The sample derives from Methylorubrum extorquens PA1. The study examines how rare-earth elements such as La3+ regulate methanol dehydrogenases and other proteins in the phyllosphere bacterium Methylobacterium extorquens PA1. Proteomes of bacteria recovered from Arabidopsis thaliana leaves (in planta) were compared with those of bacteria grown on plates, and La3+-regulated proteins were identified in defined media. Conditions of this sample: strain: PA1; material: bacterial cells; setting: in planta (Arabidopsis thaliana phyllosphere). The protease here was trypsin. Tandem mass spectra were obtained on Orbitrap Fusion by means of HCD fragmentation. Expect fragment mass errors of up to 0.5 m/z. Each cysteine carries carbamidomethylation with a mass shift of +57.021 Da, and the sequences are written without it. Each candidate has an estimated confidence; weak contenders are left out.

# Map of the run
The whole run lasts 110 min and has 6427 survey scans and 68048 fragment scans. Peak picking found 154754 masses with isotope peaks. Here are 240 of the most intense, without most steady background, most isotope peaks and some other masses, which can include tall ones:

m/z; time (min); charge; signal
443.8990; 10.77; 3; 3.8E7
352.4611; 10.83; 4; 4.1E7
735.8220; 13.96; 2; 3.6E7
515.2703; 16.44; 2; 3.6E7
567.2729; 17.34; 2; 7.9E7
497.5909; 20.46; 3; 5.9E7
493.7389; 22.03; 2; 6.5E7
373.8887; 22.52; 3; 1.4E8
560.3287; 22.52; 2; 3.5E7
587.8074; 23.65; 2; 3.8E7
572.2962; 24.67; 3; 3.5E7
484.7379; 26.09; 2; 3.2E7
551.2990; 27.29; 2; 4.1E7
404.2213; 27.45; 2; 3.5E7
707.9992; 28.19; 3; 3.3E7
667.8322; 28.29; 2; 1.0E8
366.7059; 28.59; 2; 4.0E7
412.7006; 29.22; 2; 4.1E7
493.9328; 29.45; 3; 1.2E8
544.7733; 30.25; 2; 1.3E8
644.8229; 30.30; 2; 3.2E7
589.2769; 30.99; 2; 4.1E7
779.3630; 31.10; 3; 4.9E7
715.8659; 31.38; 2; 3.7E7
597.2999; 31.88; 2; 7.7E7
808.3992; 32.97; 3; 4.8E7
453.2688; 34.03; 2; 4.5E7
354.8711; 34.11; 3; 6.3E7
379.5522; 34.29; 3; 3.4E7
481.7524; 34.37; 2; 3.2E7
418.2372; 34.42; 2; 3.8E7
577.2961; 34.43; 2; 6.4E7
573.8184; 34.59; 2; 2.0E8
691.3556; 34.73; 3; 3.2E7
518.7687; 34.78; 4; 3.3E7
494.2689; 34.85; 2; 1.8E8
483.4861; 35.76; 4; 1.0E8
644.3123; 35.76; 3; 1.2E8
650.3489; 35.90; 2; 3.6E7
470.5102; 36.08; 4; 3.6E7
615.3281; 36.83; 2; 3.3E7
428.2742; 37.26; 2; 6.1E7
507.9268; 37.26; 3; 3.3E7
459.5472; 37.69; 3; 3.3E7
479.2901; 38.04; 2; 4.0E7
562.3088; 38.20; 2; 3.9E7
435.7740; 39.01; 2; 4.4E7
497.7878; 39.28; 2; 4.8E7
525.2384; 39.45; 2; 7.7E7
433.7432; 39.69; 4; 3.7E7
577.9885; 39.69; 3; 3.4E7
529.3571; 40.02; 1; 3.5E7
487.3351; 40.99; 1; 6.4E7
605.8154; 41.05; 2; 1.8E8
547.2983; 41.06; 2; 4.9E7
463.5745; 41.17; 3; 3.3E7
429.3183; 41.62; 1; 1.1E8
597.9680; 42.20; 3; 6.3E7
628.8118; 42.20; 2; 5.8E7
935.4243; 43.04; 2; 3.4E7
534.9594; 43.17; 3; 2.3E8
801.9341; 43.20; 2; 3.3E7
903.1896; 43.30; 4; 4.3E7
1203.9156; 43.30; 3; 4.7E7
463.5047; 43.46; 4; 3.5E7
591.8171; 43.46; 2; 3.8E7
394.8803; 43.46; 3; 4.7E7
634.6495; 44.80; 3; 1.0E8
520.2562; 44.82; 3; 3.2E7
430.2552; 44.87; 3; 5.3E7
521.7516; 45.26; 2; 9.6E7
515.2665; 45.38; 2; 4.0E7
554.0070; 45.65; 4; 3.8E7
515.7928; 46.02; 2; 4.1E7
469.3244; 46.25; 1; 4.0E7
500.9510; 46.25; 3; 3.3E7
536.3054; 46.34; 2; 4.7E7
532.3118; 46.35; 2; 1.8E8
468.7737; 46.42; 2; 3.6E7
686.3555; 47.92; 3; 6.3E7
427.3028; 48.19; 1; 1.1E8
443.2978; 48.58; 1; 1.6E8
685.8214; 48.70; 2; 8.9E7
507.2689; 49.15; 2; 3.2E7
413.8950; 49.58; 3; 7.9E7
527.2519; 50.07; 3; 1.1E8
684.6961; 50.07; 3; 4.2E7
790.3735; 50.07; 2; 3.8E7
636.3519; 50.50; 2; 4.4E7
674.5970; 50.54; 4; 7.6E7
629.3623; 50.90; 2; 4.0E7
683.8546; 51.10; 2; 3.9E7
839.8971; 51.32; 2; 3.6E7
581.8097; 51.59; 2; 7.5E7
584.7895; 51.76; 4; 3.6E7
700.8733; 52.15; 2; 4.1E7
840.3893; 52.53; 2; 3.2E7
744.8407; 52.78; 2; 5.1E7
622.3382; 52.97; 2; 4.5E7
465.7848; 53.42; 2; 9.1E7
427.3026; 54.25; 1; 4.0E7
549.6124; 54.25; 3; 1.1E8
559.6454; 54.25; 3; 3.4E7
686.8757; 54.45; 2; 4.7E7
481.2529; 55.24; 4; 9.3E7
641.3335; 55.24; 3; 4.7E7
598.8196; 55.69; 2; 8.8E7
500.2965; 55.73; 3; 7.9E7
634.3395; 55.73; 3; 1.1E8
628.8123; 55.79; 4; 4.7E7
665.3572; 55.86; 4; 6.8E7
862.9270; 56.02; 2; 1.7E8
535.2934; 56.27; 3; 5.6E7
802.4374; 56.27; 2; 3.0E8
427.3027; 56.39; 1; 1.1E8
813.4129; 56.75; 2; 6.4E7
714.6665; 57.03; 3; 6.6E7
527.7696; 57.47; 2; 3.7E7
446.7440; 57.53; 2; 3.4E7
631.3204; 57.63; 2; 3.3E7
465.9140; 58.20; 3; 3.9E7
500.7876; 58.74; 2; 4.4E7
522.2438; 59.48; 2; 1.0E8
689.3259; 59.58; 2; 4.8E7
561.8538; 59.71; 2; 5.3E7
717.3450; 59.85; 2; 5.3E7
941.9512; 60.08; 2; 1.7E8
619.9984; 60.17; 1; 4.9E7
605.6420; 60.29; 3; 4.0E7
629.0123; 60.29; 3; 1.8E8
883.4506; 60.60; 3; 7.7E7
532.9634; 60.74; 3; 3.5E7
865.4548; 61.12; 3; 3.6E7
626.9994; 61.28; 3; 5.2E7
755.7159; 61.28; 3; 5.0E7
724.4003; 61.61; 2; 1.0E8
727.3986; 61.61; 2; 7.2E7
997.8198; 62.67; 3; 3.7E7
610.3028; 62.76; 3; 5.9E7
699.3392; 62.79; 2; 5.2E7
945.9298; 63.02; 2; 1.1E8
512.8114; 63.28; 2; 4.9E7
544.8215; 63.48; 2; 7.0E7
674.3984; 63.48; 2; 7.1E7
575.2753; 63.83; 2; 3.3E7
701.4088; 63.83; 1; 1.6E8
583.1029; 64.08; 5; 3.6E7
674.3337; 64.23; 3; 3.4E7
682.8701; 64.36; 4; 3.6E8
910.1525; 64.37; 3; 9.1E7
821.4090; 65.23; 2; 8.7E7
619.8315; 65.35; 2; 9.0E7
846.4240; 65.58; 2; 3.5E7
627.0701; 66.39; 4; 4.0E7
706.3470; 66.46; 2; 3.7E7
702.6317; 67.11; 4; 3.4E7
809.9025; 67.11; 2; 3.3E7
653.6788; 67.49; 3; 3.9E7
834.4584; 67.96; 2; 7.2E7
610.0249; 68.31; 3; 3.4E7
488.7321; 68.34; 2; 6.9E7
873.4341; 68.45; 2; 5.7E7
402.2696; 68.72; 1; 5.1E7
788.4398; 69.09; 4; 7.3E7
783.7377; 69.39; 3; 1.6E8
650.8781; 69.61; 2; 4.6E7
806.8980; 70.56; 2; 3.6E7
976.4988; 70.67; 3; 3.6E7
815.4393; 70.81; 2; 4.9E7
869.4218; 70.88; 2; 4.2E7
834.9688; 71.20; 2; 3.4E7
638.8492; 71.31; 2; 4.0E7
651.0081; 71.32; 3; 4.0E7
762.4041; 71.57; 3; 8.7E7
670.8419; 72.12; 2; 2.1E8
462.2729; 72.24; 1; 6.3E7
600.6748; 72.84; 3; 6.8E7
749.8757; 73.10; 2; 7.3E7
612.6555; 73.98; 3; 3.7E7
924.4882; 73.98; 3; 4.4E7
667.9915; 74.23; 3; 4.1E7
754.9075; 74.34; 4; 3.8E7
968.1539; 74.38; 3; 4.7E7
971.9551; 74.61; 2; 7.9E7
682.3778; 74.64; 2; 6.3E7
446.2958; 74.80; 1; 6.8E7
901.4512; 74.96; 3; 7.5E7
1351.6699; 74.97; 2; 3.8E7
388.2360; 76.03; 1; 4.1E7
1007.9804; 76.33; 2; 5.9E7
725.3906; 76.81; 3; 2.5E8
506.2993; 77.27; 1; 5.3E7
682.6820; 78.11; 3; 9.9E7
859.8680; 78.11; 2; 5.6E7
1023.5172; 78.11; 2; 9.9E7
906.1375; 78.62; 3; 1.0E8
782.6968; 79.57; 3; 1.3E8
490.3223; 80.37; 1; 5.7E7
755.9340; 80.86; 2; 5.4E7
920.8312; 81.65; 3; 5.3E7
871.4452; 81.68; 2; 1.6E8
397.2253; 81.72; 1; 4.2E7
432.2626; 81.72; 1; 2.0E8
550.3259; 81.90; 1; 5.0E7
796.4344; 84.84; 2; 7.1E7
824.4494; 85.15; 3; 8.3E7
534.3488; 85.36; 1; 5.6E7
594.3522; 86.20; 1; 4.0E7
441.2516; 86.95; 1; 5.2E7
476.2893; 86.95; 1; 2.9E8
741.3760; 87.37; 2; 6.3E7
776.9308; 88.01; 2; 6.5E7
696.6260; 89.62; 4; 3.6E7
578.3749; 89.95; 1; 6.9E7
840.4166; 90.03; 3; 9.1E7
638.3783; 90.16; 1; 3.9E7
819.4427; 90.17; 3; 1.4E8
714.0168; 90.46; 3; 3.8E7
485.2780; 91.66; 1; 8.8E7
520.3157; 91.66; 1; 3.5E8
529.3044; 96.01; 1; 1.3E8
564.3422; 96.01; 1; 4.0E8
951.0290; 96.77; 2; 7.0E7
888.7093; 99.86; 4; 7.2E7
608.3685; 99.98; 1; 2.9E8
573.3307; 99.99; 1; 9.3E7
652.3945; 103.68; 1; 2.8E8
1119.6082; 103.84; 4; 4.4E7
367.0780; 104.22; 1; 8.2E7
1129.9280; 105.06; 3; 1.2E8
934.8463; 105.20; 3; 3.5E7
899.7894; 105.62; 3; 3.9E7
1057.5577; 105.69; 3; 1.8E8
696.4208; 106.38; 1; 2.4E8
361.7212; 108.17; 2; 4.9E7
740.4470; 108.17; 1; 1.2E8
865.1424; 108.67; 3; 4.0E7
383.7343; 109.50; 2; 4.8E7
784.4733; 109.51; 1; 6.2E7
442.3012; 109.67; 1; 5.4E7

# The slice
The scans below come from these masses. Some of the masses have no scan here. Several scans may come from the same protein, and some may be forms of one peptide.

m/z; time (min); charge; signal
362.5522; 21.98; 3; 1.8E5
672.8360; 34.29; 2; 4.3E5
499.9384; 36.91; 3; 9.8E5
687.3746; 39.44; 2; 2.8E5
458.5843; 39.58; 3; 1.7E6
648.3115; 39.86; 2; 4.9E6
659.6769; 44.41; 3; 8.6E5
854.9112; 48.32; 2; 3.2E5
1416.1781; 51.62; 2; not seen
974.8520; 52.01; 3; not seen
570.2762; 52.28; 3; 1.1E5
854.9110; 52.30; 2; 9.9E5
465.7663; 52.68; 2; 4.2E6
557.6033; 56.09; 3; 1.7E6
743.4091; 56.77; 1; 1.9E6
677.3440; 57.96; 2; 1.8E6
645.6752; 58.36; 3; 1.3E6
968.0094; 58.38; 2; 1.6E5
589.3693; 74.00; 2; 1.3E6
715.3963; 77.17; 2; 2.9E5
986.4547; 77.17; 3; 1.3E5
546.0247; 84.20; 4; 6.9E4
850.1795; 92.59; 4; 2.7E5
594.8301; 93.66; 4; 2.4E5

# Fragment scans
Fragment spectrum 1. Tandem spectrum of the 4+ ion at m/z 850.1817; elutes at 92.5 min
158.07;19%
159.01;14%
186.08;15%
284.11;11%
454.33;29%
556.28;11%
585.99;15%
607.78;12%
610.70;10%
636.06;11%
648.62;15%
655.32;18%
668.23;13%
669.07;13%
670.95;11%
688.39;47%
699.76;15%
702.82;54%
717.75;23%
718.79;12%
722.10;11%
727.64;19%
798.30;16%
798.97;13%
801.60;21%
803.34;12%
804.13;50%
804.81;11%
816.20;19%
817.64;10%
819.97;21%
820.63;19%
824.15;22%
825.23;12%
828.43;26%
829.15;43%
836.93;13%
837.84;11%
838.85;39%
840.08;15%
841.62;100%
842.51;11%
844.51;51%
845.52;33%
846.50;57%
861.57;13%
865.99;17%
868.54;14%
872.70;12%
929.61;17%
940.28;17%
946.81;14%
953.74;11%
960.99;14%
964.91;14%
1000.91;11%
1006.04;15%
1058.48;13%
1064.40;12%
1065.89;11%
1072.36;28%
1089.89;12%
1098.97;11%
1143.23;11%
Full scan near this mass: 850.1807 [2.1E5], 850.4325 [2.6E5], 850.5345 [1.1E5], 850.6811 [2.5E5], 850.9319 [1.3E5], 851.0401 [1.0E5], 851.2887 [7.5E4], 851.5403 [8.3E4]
Fragment matches: {"454.33": "y4+", "688.39": "y6+", "872.70": "y8+", "946.81": "y16++", "186.08": "b2+", "158.07": "a2+ or y1-NH3+", "801.60": "y7+ or b15-H2O++"}
Ranked matches:
1. NAPNESAEVLRDPLLLDNQLCYALYAAAHR [good]
Source protein: MarR family transcriptional regulator (BK022_02090, A0A1S1PA27, Methylorubrum extorquens)

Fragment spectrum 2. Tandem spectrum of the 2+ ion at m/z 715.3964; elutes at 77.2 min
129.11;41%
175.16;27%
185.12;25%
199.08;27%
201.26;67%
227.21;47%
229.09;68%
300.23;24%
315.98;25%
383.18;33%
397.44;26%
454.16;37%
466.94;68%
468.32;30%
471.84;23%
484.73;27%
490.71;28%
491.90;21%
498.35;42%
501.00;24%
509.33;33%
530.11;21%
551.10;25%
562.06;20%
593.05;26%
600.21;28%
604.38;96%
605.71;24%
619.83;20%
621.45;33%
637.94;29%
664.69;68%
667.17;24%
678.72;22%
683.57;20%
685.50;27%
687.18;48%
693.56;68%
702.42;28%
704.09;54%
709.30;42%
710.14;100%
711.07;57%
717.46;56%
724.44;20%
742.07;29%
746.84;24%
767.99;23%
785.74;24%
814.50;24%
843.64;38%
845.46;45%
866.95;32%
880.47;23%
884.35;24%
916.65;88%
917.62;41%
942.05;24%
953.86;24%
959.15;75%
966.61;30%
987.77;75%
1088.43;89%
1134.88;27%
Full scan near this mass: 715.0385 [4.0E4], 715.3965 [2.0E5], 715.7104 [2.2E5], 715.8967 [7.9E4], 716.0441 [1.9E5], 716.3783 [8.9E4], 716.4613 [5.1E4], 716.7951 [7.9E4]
Fragment matches: {"175.16": "y1+", "604.38": "y5+", "717.46": "y6+", "845.46": "y7+", "916.65": "y8+", "987.77": "y9+", "1088.43": "y10+", "229.09": "b2+", "201.26": "a2+", "917.62": "y8+ M+1"}
Ranked matches:
1. IDLTAAQLGCVLR [firm]
Source protein: Putative Capsular polysaccharide biosynthesis protein (TK0001_3355, A0A2N9ARF0, Methylorubrum extorquens)

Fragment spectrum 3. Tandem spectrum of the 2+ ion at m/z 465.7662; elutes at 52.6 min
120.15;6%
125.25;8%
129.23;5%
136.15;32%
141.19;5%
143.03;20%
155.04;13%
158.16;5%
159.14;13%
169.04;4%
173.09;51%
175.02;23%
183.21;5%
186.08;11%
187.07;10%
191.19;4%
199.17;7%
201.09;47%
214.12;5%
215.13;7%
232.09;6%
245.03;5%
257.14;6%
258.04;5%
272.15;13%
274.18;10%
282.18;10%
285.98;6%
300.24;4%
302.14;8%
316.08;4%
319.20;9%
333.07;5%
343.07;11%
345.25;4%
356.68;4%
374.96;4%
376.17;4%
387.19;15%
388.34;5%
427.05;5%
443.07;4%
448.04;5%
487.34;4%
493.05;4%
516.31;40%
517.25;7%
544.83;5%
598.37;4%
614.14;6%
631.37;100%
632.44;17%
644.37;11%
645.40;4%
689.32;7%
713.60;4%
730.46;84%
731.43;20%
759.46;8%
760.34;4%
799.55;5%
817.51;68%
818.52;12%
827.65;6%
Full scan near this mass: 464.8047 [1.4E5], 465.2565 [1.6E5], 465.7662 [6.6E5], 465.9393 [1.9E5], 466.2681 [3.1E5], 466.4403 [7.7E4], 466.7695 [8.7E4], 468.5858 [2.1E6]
Fragment matches: {"175.02": "y1+", "274.18": "y2+", "387.19": "y3+", "516.31": "y4+", "631.37": "y5+", "730.46": "y6+", "817.51": "y7+", "201.09": "b2+", "300.24": "b3+", "158.16": "y1-NH3+", "257.14": "y2-NH3+", "183.21": "b2-H2O+", "282.18": "b3-H2O+", "173.09": "a2+", "272.15": "a3+", "388.34": "y3+ M+1", "517.25": "y4+ M+1", "632.44": "y5+ M+1", "731.43": "y6+ M+1", "818.52": "y7+ M+1"}
Ranked matches:
1. LSVDEIVR [firm]
Source protein: Delta-aminolevulinic acid dehydratase (hemB, A0AAX3WFN2, Methylorubrum extorquens)

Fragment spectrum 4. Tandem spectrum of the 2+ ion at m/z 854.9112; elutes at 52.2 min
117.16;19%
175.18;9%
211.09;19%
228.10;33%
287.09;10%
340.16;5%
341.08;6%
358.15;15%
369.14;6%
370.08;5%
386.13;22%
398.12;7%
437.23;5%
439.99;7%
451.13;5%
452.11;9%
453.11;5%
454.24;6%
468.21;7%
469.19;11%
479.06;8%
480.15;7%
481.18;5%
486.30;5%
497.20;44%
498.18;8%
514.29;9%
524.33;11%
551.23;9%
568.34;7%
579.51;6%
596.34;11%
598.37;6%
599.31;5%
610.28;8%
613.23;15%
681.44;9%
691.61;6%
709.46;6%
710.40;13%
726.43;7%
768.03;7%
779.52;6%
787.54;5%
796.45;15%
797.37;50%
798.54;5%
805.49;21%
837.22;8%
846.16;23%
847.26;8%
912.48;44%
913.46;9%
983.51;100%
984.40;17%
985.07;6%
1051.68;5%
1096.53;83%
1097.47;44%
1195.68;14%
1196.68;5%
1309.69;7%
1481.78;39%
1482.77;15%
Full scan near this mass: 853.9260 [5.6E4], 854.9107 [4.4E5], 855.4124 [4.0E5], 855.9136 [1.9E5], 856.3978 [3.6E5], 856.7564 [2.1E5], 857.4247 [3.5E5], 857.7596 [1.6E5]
Fragment matches: {"175.18": "y1+", "437.23": "y3+", "524.33": "y4+", "710.40": "y6+", "797.37": "y7+", "912.48": "y8+", "983.51": "y9+", "1096.53": "y10+", "1195.68": "y11+", "598.37": "y11++", "1309.69": "y12+", "1481.78": "y14+", "805.49": "y15++", "228.10": "b2+", "514.29": "b5+", "613.23": "b6+", "726.43": "b7+", "796.45": "y15-H2O++", "211.09": "b2-NH3+", "497.20": "b5-NH3+", "596.34": "b6-NH3+", "709.46": "b7-NH3+", "486.30": "a5+", "846.16": "prec-H2O++", "498.18": "b5-NH3+ M+1", "798.54": "y7+ M+1", "913.46": "y8+ M+1", "984.40": "y9+ M+1", "1097.47": "y10+ M+1", "1196.68": "y11+ M+1", "1482.77": "y14+ M+1"}
Ranked matches:
1. VQN[Deamidated]GNVIADSGESYVR [firm]
Source protein: DUF1508 domain-containing protein (BK022_23070, A0A1S1P0R7, Methylorubrum extorquens)

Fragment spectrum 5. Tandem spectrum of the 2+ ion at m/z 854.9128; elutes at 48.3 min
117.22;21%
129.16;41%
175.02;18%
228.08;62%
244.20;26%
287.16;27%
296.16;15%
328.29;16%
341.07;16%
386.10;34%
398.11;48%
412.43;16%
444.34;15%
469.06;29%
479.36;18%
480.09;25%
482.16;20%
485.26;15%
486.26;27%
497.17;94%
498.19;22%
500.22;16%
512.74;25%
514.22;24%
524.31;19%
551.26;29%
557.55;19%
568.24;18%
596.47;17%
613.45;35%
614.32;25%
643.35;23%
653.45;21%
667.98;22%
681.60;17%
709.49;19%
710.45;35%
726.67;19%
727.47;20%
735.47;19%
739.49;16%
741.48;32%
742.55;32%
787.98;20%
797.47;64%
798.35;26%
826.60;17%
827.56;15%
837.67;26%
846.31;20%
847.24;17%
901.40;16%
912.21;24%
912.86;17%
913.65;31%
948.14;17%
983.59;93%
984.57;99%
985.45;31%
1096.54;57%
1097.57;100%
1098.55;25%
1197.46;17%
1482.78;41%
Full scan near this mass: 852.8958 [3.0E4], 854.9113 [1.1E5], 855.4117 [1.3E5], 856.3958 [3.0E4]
Same precursor as scan 4, but 4 min earlier. Recurring here: that scan's b5+, b6+, b7+, y1+, y4+, y6+, y9+ and y10+.
Fragment matches: {"175.02": "y1+", "524.31": "y4+", "653.45": "y5+", "710.45": "y6+", "983.59": "y9+", "1096.54": "y10+", "741.48": "y14++", "228.08": "b2+", "514.22": "b5+", "613.45": "b6+", "726.67": "b7+", "497.17": "b5-NH3+", "596.47": "b6-NH3+", "709.49": "b7-NH3+", "486.26": "a5+", "797.47": "y7+ or b8+", "846.31": "prec-H2O++", "498.19": "b5-NH3+ M+1"}
Ranked matches:
1. VQN[Deamidated]GNVIADSGESYVR [good]
2. VQNGN[Deamidated]VIADSGESYVR [speculative]
Too few site-determining ions to place the modification firmly.
Source protein: DUF1508 domain-containing protein (BK022_23070, A0A1S1P0R7, Methylorubrum extorquens)

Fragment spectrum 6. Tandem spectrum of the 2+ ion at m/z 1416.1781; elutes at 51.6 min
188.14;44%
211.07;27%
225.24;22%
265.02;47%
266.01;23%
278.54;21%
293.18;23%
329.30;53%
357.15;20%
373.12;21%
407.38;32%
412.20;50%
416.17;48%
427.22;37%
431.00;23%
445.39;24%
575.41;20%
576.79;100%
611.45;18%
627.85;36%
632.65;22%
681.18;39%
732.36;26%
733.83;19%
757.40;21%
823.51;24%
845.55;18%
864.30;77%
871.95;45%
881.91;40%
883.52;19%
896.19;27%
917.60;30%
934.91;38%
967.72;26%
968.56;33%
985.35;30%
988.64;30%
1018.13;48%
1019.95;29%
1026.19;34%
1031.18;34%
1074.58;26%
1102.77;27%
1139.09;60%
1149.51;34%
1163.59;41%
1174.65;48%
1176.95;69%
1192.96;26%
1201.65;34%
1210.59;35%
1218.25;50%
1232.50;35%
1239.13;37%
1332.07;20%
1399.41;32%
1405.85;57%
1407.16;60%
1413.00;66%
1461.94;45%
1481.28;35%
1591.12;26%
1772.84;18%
Fragment matches: -
Ranked matches: unknown

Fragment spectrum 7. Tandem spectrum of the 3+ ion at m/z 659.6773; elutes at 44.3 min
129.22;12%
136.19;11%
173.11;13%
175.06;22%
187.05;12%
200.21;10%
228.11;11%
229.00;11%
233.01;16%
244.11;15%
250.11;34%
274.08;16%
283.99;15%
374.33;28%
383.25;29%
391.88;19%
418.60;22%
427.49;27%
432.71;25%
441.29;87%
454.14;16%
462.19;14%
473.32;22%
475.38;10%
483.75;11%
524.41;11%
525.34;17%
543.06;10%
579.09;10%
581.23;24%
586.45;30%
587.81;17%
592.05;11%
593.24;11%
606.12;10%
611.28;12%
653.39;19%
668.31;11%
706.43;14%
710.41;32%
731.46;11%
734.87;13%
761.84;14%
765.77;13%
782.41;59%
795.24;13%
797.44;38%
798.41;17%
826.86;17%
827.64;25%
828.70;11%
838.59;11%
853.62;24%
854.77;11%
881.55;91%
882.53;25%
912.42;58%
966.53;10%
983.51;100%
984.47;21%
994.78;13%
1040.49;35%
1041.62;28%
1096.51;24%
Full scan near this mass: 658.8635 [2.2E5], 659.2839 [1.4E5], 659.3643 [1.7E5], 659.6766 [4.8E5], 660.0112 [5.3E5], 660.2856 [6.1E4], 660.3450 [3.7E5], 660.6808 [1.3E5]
Relative to scan 5, the neutral mass is about 268.20 Da heavier. The peaks in common include scan 5's y1+, y4+, y5+, y6+, y9+ and y10+. Moved by the same mass: that scan's b5+ to 782.41 (b7+ here), b6+ to 881.55 (b8+ here).
Fragment matches: {"175.06": "y1+", "274.08": "y2+", "524.41": "y4+", "653.39": "y5+", "710.41": "y6+", "797.44": "y7+", "912.42": "y8+", "983.51": "y9+", "1096.51": "y10+", "782.41": "b7+", "391.88": "b7++", "881.55": "b8+", "441.29": "b8++", "136.19": "Y immonium", "798.41": "y7+ M+1", "882.53": "b8+ M+1", "984.47": "y9+ M+1"}
Ranked matches:
1. LRVQNGNVIADSGESYVR [firm]
Source protein: DUF1508 domain-containing protein (BK022_23070, A0A1S1P0R7, Methylorubrum extorquens)

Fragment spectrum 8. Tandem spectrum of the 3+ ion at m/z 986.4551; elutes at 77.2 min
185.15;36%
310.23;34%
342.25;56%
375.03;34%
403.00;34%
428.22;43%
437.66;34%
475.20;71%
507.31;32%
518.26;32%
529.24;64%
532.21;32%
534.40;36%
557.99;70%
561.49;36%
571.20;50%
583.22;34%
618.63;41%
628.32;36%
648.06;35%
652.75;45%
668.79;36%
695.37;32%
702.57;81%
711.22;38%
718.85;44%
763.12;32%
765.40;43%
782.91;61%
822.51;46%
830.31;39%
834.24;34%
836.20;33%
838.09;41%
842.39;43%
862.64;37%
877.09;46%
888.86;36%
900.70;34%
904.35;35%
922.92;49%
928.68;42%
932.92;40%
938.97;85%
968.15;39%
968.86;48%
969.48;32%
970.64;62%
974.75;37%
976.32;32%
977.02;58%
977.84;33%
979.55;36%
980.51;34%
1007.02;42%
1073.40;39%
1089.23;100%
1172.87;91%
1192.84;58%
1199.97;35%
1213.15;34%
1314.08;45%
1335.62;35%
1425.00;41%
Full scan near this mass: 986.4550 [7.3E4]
Fragment matches: -
Ranked matches: unidentified

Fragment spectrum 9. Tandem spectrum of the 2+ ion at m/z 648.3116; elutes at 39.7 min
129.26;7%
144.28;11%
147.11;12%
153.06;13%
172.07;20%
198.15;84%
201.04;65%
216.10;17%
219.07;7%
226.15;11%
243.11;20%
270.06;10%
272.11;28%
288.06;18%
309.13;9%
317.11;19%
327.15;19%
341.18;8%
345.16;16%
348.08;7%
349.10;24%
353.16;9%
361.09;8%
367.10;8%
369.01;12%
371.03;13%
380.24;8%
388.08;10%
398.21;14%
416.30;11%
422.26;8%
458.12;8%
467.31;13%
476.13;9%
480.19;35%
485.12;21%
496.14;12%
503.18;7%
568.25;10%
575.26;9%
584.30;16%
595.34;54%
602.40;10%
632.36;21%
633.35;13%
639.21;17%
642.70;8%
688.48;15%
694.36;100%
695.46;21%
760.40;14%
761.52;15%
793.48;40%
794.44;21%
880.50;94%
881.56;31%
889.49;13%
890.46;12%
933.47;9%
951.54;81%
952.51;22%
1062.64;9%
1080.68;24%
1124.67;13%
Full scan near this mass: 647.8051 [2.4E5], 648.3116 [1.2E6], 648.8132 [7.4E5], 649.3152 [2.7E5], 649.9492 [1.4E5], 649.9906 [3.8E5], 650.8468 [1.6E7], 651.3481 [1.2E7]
Fragment matches: {"147.11": "y1+", "480.19": "y4+", "595.34": "y5+", "694.36": "y6+", "348.08": "y6++", "793.48": "y7+", "880.50": "y8+", "951.54": "y9+", "1080.68": "y10+", "216.10": "b3+", "345.16": "b4+", "416.30": "b5+", "503.18": "b6+", "602.40": "b7+", "129.26": "y1-H2O+", "933.47": "y9-H2O+", "198.15": "b3-H2O+", "327.15": "b4-H2O+", "398.21": "b5-H2O+", "584.30": "b7-H2O+", "317.11": "a4+", "639.21": "prec-H2O++", "695.46": "y6+ M+1", "794.44": "y7+ M+1", "881.56": "y8+ M+1", "952.51": "y9+ M+1"}
Ranked matches:
1. GSAEASVVDMTTK [firm]
Source protein: DUF1508 domain-containing protein (BK022_23070, A0A1S1P0R7, Methylorubrum extorquens)

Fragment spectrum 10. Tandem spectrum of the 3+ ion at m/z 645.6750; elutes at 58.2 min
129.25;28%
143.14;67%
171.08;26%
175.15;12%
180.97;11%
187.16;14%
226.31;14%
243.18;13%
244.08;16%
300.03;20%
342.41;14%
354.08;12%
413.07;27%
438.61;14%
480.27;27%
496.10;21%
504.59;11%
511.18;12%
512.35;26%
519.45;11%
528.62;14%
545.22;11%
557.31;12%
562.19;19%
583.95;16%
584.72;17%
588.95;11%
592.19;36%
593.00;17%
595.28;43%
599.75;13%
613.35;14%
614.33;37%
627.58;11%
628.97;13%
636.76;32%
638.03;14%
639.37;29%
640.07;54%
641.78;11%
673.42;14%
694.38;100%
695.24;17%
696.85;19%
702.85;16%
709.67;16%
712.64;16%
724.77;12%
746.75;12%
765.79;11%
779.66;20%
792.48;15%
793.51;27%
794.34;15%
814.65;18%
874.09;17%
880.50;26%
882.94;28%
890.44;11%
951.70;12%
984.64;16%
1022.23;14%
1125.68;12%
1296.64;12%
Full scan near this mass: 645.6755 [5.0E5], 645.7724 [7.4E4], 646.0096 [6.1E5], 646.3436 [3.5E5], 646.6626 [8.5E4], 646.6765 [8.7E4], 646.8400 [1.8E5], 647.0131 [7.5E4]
Relative to scan 9, this peptide measures about 639.39 Da heavier. Shared peaks include scan 9's y4+, y5+, y6+, y7+ and y8+. Shifted by that mass: scan 9's b4+ to 984.64 (b10+ here).
Fragment matches: {"175.15": "y3++", "480.27": "y4+", "595.28": "y5+", "694.38": "y6+", "793.51": "y7+", "880.50": "y8+", "712.64": "y14++", "882.94": "y17++", "171.08": "b2+", "300.03": "b3+", "512.35": "b5+", "984.64": "b10+", "528.62": "b11++", "874.09": "y17-H2O++", "519.45": "b11-H2O++", "143.14": "a2+", "640.07": "prec-H2O+++", "695.24": "y6+ M+1", "794.34": "y7+ M+1"}
Ranked matches:
1. GIELVKGSAEASVVDMTTK [firm]
Source protein: DUF1508 domain-containing protein (BK022_23070, A0A1S1P0R7, Methylorubrum extorquens)

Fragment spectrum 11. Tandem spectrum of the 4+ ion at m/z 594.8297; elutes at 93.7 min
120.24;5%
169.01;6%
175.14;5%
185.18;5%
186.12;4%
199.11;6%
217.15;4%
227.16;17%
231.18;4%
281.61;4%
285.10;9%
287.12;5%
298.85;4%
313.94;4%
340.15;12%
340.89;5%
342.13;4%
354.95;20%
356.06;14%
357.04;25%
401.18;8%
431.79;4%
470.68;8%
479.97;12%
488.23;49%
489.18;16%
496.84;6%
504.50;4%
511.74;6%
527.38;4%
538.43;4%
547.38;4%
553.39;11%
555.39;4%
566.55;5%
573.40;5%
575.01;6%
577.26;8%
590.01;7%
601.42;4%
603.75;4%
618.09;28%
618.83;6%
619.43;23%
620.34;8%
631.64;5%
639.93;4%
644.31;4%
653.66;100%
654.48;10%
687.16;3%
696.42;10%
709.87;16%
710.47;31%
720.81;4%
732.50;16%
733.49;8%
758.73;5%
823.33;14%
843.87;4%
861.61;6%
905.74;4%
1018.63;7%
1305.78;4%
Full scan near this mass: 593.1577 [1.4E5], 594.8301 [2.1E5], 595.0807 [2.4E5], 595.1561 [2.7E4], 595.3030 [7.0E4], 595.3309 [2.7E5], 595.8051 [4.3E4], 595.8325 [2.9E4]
Fragment matches: {"175.14": "y1+", "401.18": "y3+", "488.23": "y4+", "619.43": "y5+", "732.50": "y6+", "861.61": "y7+", "479.97": "y8++", "496.84": "b8++", "553.39": "b9++", "618.09": "b10++", "1305.78": "b11+", "653.66": "b11++", "709.87": "b12++", "823.33": "b14++", "601.42": "y5-H2O+", "185.18": "a2+", "489.18": "y4+ M+1", "620.34": "y5+ M+1", "733.49": "y6+ M+1"}
Ranked matches:
1. LVEIHREDIEALPELMSLLR [firm]
Source protein: ATP-binding protein (KEC54_23700, A0AAX3WDA8, Methylorubrum extorquens)

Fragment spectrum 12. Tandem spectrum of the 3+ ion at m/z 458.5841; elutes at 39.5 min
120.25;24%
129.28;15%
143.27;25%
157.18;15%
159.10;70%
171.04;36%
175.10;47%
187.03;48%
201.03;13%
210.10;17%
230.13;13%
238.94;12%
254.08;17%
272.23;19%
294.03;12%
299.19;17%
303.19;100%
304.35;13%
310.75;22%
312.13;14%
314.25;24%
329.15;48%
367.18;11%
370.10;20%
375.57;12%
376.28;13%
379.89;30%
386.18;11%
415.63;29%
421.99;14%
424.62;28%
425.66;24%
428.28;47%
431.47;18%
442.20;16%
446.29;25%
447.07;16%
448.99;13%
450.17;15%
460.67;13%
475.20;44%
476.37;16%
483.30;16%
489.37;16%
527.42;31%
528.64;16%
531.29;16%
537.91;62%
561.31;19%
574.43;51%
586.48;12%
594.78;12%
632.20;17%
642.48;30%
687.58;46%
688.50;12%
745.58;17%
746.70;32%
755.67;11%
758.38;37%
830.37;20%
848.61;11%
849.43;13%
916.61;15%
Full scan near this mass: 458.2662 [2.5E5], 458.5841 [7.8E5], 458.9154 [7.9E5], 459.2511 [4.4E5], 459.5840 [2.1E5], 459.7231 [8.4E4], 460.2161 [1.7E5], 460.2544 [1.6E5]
Fragment matches: {"175.10": "y1+", "303.19": "y2+", "475.20": "y4+", "574.43": "y5+", "687.58": "y6+", "758.38": "y7+", "379.89": "y7++", "916.61": "y9+", "537.91": "y11++", "594.78": "y12++", "187.03": "b2+", "527.42": "b12-H2O++", "159.10": "a2+", "272.23": "a3+", "476.37": "y4+ M+1", "688.50": "y6+ M+1"}
Ranked matches:
1. DAIGTSAALVGDKR [firm]
Source protein: Delta-aminolevulinic acid dehydratase (hemB, A0AAX3WFN2, Methylorubrum extorquens)

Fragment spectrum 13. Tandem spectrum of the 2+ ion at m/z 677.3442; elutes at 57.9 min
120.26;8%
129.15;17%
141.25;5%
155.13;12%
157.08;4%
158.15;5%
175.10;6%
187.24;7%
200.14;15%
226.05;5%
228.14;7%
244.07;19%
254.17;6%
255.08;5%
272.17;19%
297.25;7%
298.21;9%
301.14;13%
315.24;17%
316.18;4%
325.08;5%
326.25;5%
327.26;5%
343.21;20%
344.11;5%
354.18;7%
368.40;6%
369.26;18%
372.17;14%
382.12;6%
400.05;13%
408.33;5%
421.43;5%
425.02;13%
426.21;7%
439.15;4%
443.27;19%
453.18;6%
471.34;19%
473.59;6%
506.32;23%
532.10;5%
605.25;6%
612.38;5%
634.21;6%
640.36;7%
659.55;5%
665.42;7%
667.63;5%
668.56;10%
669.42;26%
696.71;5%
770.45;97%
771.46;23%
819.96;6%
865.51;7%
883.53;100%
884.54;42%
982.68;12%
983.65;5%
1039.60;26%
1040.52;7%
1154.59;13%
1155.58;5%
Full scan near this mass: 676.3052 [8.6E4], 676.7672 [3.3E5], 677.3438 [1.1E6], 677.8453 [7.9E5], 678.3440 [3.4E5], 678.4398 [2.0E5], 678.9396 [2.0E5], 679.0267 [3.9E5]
Fragment matches: {"175.10": "y1+", "272.17": "y2+", "343.21": "y3+", "506.32": "y4+", "669.42": "y5+", "770.45": "y6+", "883.53": "y7+", "982.68": "y8+", "1039.60": "y9+", "1154.59": "y10+", "129.15": "b2+", "200.14": "b3+", "315.24": "b4+", "372.17": "b5+", "471.34": "b6+", "157.08": "y1-H2O+", "158.15": "y1-NH3+", "254.17": "y2-H2O+", "865.51": "y7-H2O+", "297.25": "b4-H2O+", "354.18": "b5-H2O+", "453.18": "b6-H2O+", "443.27": "a6+", "668.56": "prec-H2O++", "771.46": "y6+ M+1", "884.54": "y7+ M+1", "983.65": "y8+ M+1", "1040.52": "y9+ M+1", "1155.58": "y10+ M+1"}
Ranked matches:
1. AGADGVLTYYAPR [firm]
Source protein: Delta-aminolevulinic acid dehydratase (hemB, A0AAX3WFN2, Methylorubrum extorquens)

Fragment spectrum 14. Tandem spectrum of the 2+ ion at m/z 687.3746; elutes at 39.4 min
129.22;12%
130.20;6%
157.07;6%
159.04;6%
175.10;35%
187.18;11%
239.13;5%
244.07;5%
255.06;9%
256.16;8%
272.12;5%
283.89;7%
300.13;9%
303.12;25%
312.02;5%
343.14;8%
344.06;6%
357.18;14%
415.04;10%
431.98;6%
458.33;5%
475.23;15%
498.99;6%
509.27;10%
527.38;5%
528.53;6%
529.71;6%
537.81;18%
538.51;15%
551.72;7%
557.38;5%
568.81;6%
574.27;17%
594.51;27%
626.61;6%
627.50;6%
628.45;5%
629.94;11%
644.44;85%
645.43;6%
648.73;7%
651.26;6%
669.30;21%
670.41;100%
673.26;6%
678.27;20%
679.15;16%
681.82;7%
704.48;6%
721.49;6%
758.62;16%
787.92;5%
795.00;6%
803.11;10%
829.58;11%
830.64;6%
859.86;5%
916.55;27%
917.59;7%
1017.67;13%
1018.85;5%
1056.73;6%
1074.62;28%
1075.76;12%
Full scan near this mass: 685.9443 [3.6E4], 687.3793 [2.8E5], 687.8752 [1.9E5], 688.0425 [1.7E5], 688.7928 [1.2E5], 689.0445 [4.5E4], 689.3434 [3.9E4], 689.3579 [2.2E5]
The same neutral mass as scan 12, at another charge and at about the same time. Recurring here: that scan's y1+, y2+, y4+, y5+, y7+, y9+, y11++ and y12++.
Fragment matches: {"175.10": "y1+", "303.12": "y2+", "475.23": "y4+", "574.27": "y5+", "758.62": "y7+", "829.58": "y8+", "916.55": "y9+", "1017.67": "y10+", "509.27": "y10++", "1074.62": "y11+", "537.81": "y11++", "594.51": "y12++", "629.94": "y13++", "187.18": "b2+", "300.13": "b3+", "357.18": "b4+", "157.07": "y1-H2O+", "557.38": "y5-NH3+", "670.41": "y6-NH3+", "1056.73": "y11-H2O+", "527.38": "b6-H2O+", "669.30": "b8-H2O+", "159.04": "a2+", "272.12": "a3+", "678.27": "prec-H2O++", "830.64": "y8+ M+1", "917.59": "y9+ M+1", "1018.85": "y10+ M+1", "1075.76": "y11+ M+1"}
Ranked matches:
1. DAIGTSAALVGDKR [firm]
Source protein: Delta-aminolevulinic acid dehydratase (hemB, A0AAX3WFN2, Methylorubrum extorquens)

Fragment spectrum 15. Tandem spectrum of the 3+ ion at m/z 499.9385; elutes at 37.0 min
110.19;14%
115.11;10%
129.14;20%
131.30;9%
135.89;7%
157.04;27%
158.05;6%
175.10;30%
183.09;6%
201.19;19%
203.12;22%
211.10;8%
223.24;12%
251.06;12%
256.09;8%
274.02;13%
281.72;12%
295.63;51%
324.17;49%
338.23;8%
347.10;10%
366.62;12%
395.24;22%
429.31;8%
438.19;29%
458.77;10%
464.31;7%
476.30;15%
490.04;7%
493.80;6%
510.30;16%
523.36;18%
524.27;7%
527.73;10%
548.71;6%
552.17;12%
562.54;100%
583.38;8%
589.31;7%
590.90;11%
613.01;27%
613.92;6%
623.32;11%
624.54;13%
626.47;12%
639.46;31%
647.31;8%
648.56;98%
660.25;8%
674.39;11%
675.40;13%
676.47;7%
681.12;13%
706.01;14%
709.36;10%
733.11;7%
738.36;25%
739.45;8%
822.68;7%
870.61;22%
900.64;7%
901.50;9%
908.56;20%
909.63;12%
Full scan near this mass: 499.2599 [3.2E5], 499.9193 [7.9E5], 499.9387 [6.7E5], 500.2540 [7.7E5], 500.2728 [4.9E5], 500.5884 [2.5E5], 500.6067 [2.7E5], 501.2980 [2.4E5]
Fragment matches: {"347.10": "y3+", "476.30": "y4+", "589.31": "y5+", "295.63": "y5++", "660.25": "y6+", "870.61": "y8+", "562.54": "y10++", "613.01": "y11++", "648.56": "y12++", "706.01": "y13++", "203.12": "b2+", "274.02": "b3+", "639.46": "y12-H2O++", "256.09": "b3-H2O+", "175.10": "y1+ or a2+"}
Ranked matches:
1. SDATPRPLAIETAR [firm]
Source protein: Delta-aminolevulinic acid dehydratase (hemB, A0AAX3WFN2, Methylorubrum extorquens)

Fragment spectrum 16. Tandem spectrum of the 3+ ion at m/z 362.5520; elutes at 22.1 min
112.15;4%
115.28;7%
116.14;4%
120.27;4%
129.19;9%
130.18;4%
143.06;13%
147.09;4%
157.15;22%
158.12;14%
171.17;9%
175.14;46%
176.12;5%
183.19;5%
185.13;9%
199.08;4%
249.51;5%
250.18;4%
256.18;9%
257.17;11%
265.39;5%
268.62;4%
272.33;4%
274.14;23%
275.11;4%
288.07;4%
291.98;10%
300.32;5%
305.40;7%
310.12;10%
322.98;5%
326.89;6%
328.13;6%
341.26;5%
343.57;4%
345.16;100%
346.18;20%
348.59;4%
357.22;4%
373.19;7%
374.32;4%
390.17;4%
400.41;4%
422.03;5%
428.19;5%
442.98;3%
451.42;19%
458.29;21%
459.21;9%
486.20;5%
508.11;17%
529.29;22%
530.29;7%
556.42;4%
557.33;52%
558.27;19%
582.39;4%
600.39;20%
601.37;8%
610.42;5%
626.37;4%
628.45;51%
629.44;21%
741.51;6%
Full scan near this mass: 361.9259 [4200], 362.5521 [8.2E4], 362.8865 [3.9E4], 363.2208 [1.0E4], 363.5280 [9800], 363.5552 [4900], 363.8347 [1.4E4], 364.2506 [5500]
Fragment matches: {"175.14": "y1+", "274.14": "y2+", "345.16": "y3+", "458.29": "y4+", "529.29": "y5+", "373.19": "y7++", "451.42": "y8++", "508.11": "y9++", "185.13": "b2+", "341.26": "b3+", "171.17": "b3++", "428.19": "b4+", "557.33": "b5+", "628.45": "b6+", "741.51": "b7+", "256.18": "y2-H2O+", "257.17": "y2-NH3+", "157.15": "a2+", "530.29": "y5+ M+1", "558.27": "b5+ M+1", "629.44": "b6+ M+1"}
Ranked matches:
1. ALRSEAIAVR [firm]
Source protein: MarR family transcriptional regulator (BK022_02090, A0A1S1PA27, Methylorubrum extorquens)

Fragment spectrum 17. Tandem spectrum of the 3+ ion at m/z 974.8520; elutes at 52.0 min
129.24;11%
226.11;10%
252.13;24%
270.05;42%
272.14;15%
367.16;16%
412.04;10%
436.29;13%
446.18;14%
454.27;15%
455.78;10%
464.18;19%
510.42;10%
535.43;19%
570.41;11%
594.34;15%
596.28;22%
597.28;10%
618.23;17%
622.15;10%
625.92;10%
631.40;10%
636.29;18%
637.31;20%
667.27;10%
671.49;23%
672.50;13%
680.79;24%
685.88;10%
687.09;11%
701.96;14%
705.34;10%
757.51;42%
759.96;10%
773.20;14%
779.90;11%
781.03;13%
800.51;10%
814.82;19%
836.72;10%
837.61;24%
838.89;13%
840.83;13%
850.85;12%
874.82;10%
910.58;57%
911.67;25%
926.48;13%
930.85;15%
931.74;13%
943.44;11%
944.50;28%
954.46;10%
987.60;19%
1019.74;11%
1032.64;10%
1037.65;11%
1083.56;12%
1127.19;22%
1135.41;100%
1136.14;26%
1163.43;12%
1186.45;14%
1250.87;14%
Fragment matches: -
Ranked matches: unassigned

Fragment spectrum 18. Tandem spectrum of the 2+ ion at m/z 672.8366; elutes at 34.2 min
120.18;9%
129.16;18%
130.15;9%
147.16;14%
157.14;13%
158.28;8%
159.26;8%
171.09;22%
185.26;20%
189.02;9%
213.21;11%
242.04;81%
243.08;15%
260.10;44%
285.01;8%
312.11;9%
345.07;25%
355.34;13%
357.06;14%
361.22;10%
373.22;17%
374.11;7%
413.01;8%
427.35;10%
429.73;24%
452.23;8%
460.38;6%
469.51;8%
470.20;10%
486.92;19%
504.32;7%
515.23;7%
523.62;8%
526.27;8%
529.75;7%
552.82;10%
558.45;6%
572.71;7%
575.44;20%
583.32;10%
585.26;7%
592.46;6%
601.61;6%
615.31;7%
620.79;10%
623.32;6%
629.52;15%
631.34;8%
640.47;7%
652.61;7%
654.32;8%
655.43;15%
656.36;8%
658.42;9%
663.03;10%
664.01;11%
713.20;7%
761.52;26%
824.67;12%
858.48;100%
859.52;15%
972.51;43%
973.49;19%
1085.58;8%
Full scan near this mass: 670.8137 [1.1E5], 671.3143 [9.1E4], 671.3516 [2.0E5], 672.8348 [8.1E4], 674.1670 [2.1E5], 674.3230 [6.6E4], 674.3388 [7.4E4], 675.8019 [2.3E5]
Fragment matches: {"147.16": "y1+", "504.32": "y4+", "575.44": "y5+", "761.52": "y7+", "858.48": "y8+", "429.73": "y8++", "972.51": "y9+", "486.92": "y9++", "1085.58": "y10+", "629.52": "y12++", "189.02": "b2+", "260.10": "b3+", "373.22": "b4+", "129.16": "y1-H2O+", "558.45": "y5-NH3+", "171.09": "b2-H2O+", "242.04": "b3-H2O+", "470.20": "b5-NH3+", "623.32": "b7-H2O+", "664.01": "prec-H2O++", "859.52": "y8+ M+1", "973.49": "y9+ M+1"}
Ranked matches:
1. STAINPGEAVEEK [firm]
Source protein: ATP-binding protein (KEC54_23700, A0AAX3WDA8, Methylorubrum extorquens)

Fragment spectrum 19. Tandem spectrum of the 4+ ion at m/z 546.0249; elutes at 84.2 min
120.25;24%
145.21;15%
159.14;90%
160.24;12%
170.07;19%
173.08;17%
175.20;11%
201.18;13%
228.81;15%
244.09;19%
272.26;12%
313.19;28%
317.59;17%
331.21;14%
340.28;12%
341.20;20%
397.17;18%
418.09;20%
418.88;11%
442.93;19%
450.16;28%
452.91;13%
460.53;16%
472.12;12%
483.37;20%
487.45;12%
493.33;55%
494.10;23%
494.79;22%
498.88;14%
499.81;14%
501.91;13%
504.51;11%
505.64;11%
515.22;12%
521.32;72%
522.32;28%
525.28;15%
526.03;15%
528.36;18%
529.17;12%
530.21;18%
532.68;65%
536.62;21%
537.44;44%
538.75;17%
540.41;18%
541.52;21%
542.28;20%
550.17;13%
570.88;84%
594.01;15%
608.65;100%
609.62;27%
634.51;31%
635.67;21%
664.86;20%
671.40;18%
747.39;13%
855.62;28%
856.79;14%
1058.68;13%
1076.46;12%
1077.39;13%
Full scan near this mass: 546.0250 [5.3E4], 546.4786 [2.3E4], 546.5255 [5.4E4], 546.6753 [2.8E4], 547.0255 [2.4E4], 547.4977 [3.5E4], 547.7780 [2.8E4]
Fragment matches: {"175.20": "y1+", "450.16": "y3+", "521.32": "y4+", "634.51": "y5+", "747.39": "y6+", "855.62": "y15++", "570.88": "y15+++", "608.65": "y16+++", "173.08": "b2+", "472.12": "b4+", "341.20": "b3-H2O+", "331.21": "a3+", "532.68": "y9++ or y14+++", "120.25": "F immonium", "159.14": "W immonium", "522.32": "y4+ M+1"}
Ranked matches:
1. N[Deamidated]GWLDGDRAMTESLLAFKR [good]
Source protein: Delta-aminolevulinic acid dehydratase (hemB, A0AAX3WFN2, Methylorubrum extorquens)

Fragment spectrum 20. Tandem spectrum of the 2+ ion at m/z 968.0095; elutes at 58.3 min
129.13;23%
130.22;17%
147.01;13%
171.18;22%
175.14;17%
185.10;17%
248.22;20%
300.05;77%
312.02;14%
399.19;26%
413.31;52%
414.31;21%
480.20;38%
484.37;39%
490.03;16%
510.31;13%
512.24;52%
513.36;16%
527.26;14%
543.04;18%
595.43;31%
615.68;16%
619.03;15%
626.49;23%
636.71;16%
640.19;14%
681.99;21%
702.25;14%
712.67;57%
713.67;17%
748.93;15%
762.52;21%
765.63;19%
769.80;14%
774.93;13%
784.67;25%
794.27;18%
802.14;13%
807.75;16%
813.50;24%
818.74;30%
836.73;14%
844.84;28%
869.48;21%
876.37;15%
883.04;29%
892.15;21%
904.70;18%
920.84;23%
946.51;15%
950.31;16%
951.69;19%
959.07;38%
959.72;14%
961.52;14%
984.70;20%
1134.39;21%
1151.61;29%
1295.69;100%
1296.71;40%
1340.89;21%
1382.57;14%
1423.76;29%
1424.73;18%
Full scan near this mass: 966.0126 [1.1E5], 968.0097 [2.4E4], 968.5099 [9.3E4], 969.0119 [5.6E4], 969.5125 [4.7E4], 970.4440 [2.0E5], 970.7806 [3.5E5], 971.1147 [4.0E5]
Same neutral mass as scan 10, in a different charge state and at about the same time. The peaks in common include that scan's b2+, b3+, b5+, b10+, y4+, y5+, y14++ and y17++.
Fragment matches: {"147.01": "y1+", "248.22": "y2+", "480.20": "y4+", "595.43": "y5+", "951.69": "y9+", "1151.61": "y11+", "1295.69": "y13+", "1423.76": "y14+", "712.67": "y14++", "818.74": "y16++", "883.04": "y17++", "171.18": "b2+", "300.05": "b3+", "413.31": "b4+", "512.24": "b5+", "784.67": "b8+", "984.70": "b10+", "1340.89": "b14+", "129.13": "y1-H2O+", "484.37": "a5+", "959.07": "prec-H2O++", "513.36": "b5+ M+1", "1296.71": "y13+ M+1", "1424.73": "y14+ M+1"}
Ranked matches:
1. GIELVKGSAEASVVDMTTK [firm]
Source protein: DUF1508 domain-containing protein (BK022_23070, A0A1S1P0R7, Methylorubrum extorquens)

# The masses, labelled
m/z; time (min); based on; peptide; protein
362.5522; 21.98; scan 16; ALRSEAIAVR; MarR family transcriptional regulator (A0A1S1PA27)
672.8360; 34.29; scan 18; STAINPGEAVEEK; ATP-binding protein (A0AAX3WDA8)
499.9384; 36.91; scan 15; SDATPRPLAIETAR; hemB
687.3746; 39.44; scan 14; DAIGTSAALVGDKR; hemB
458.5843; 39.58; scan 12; DAIGTSAALVGDKR; hemB
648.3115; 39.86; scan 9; GSAEASVVDMTTK; DUF1508 domain-containing protein (A0A1S1P0R7)
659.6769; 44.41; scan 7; LRVQNGNVIADSGESYVR; DUF1508 domain-containing protein (A0A1S1P0R7)
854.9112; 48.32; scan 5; VQN[Deamidated]GNVIADSGESYVR (site uncertain); DUF1508 domain-containing protein (A0A1S1P0R7)
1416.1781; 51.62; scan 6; unlabelled; -
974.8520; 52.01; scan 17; unlabelled; -
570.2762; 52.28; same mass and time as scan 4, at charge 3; VQN[Deamidated]GNVIADSGESYVR; DUF1508 domain-containing protein (A0A1S1P0R7)
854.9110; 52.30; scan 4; VQN[Deamidated]GNVIADSGESYVR; DUF1508 domain-containing protein (A0A1S1P0R7)
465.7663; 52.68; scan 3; LSVDEIVR; hemB
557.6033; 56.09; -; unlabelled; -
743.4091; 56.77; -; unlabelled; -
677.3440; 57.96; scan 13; AGADGVLTYYAPR; hemB
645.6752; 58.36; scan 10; GIELVKGSAEASVVDMTTK; DUF1508 domain-containing protein (A0A1S1P0R7)
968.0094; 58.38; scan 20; GIELVKGSAEASVVDMTTK; DUF1508 domain-containing protein (A0A1S1P0R7)
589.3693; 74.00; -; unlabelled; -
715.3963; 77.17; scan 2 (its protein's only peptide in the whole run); IDLTAAQLGCVLR; Putative Capsular polysaccharide biosynthesis protein (A0A2N9ARF0) (rests on one peptide)
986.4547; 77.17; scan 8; unlabelled; -
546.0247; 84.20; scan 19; N[Deamidated]GWLDGDRAMTESLLAFKR; hemB
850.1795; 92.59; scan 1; NAPNESAEVLRDPLLLDNQLCYALYAAAHR; MarR family transcriptional regulator (A0A1S1PA27)
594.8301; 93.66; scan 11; LVEIHREDIEALPELMSLLR; ATP-binding protein (A0AAX3WDA8)

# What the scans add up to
- Scans 1 and 16: 2 peptides of MarR family transcriptional regulator (BK022_02090, A0A1S1PA27, Methylorubrum extorquens). These scans cover residues 2-31 and 113-122 of its 154 residues.
- Scans 3, 12, 13, 14, 15 and 19: 5 peptides of Delta-aminolevulinic acid dehydratase (hemB, A0AAX3WFN2, Methylorubrum extorquens). These scans cover residues 2-15, 78-85, 230-243 and 311-342 of its 351 residues.
- Scans 4, 5, 7, 9, 10 and 20: 4 peptides of DUF1508 domain-containing protein (BK022_23070, A0A1S1P0R7, Methylorubrum extorquens). These scans cover residues 17-34 and 41-59 of its 61 residues.
- Scans 11 and 18: 2 peptides of ATP-binding protein (KEC54_23700, A0AAX3WDA8, Methylorubrum extorquens). These scans cover residues 126-145 and 207-219 of its 296 residues.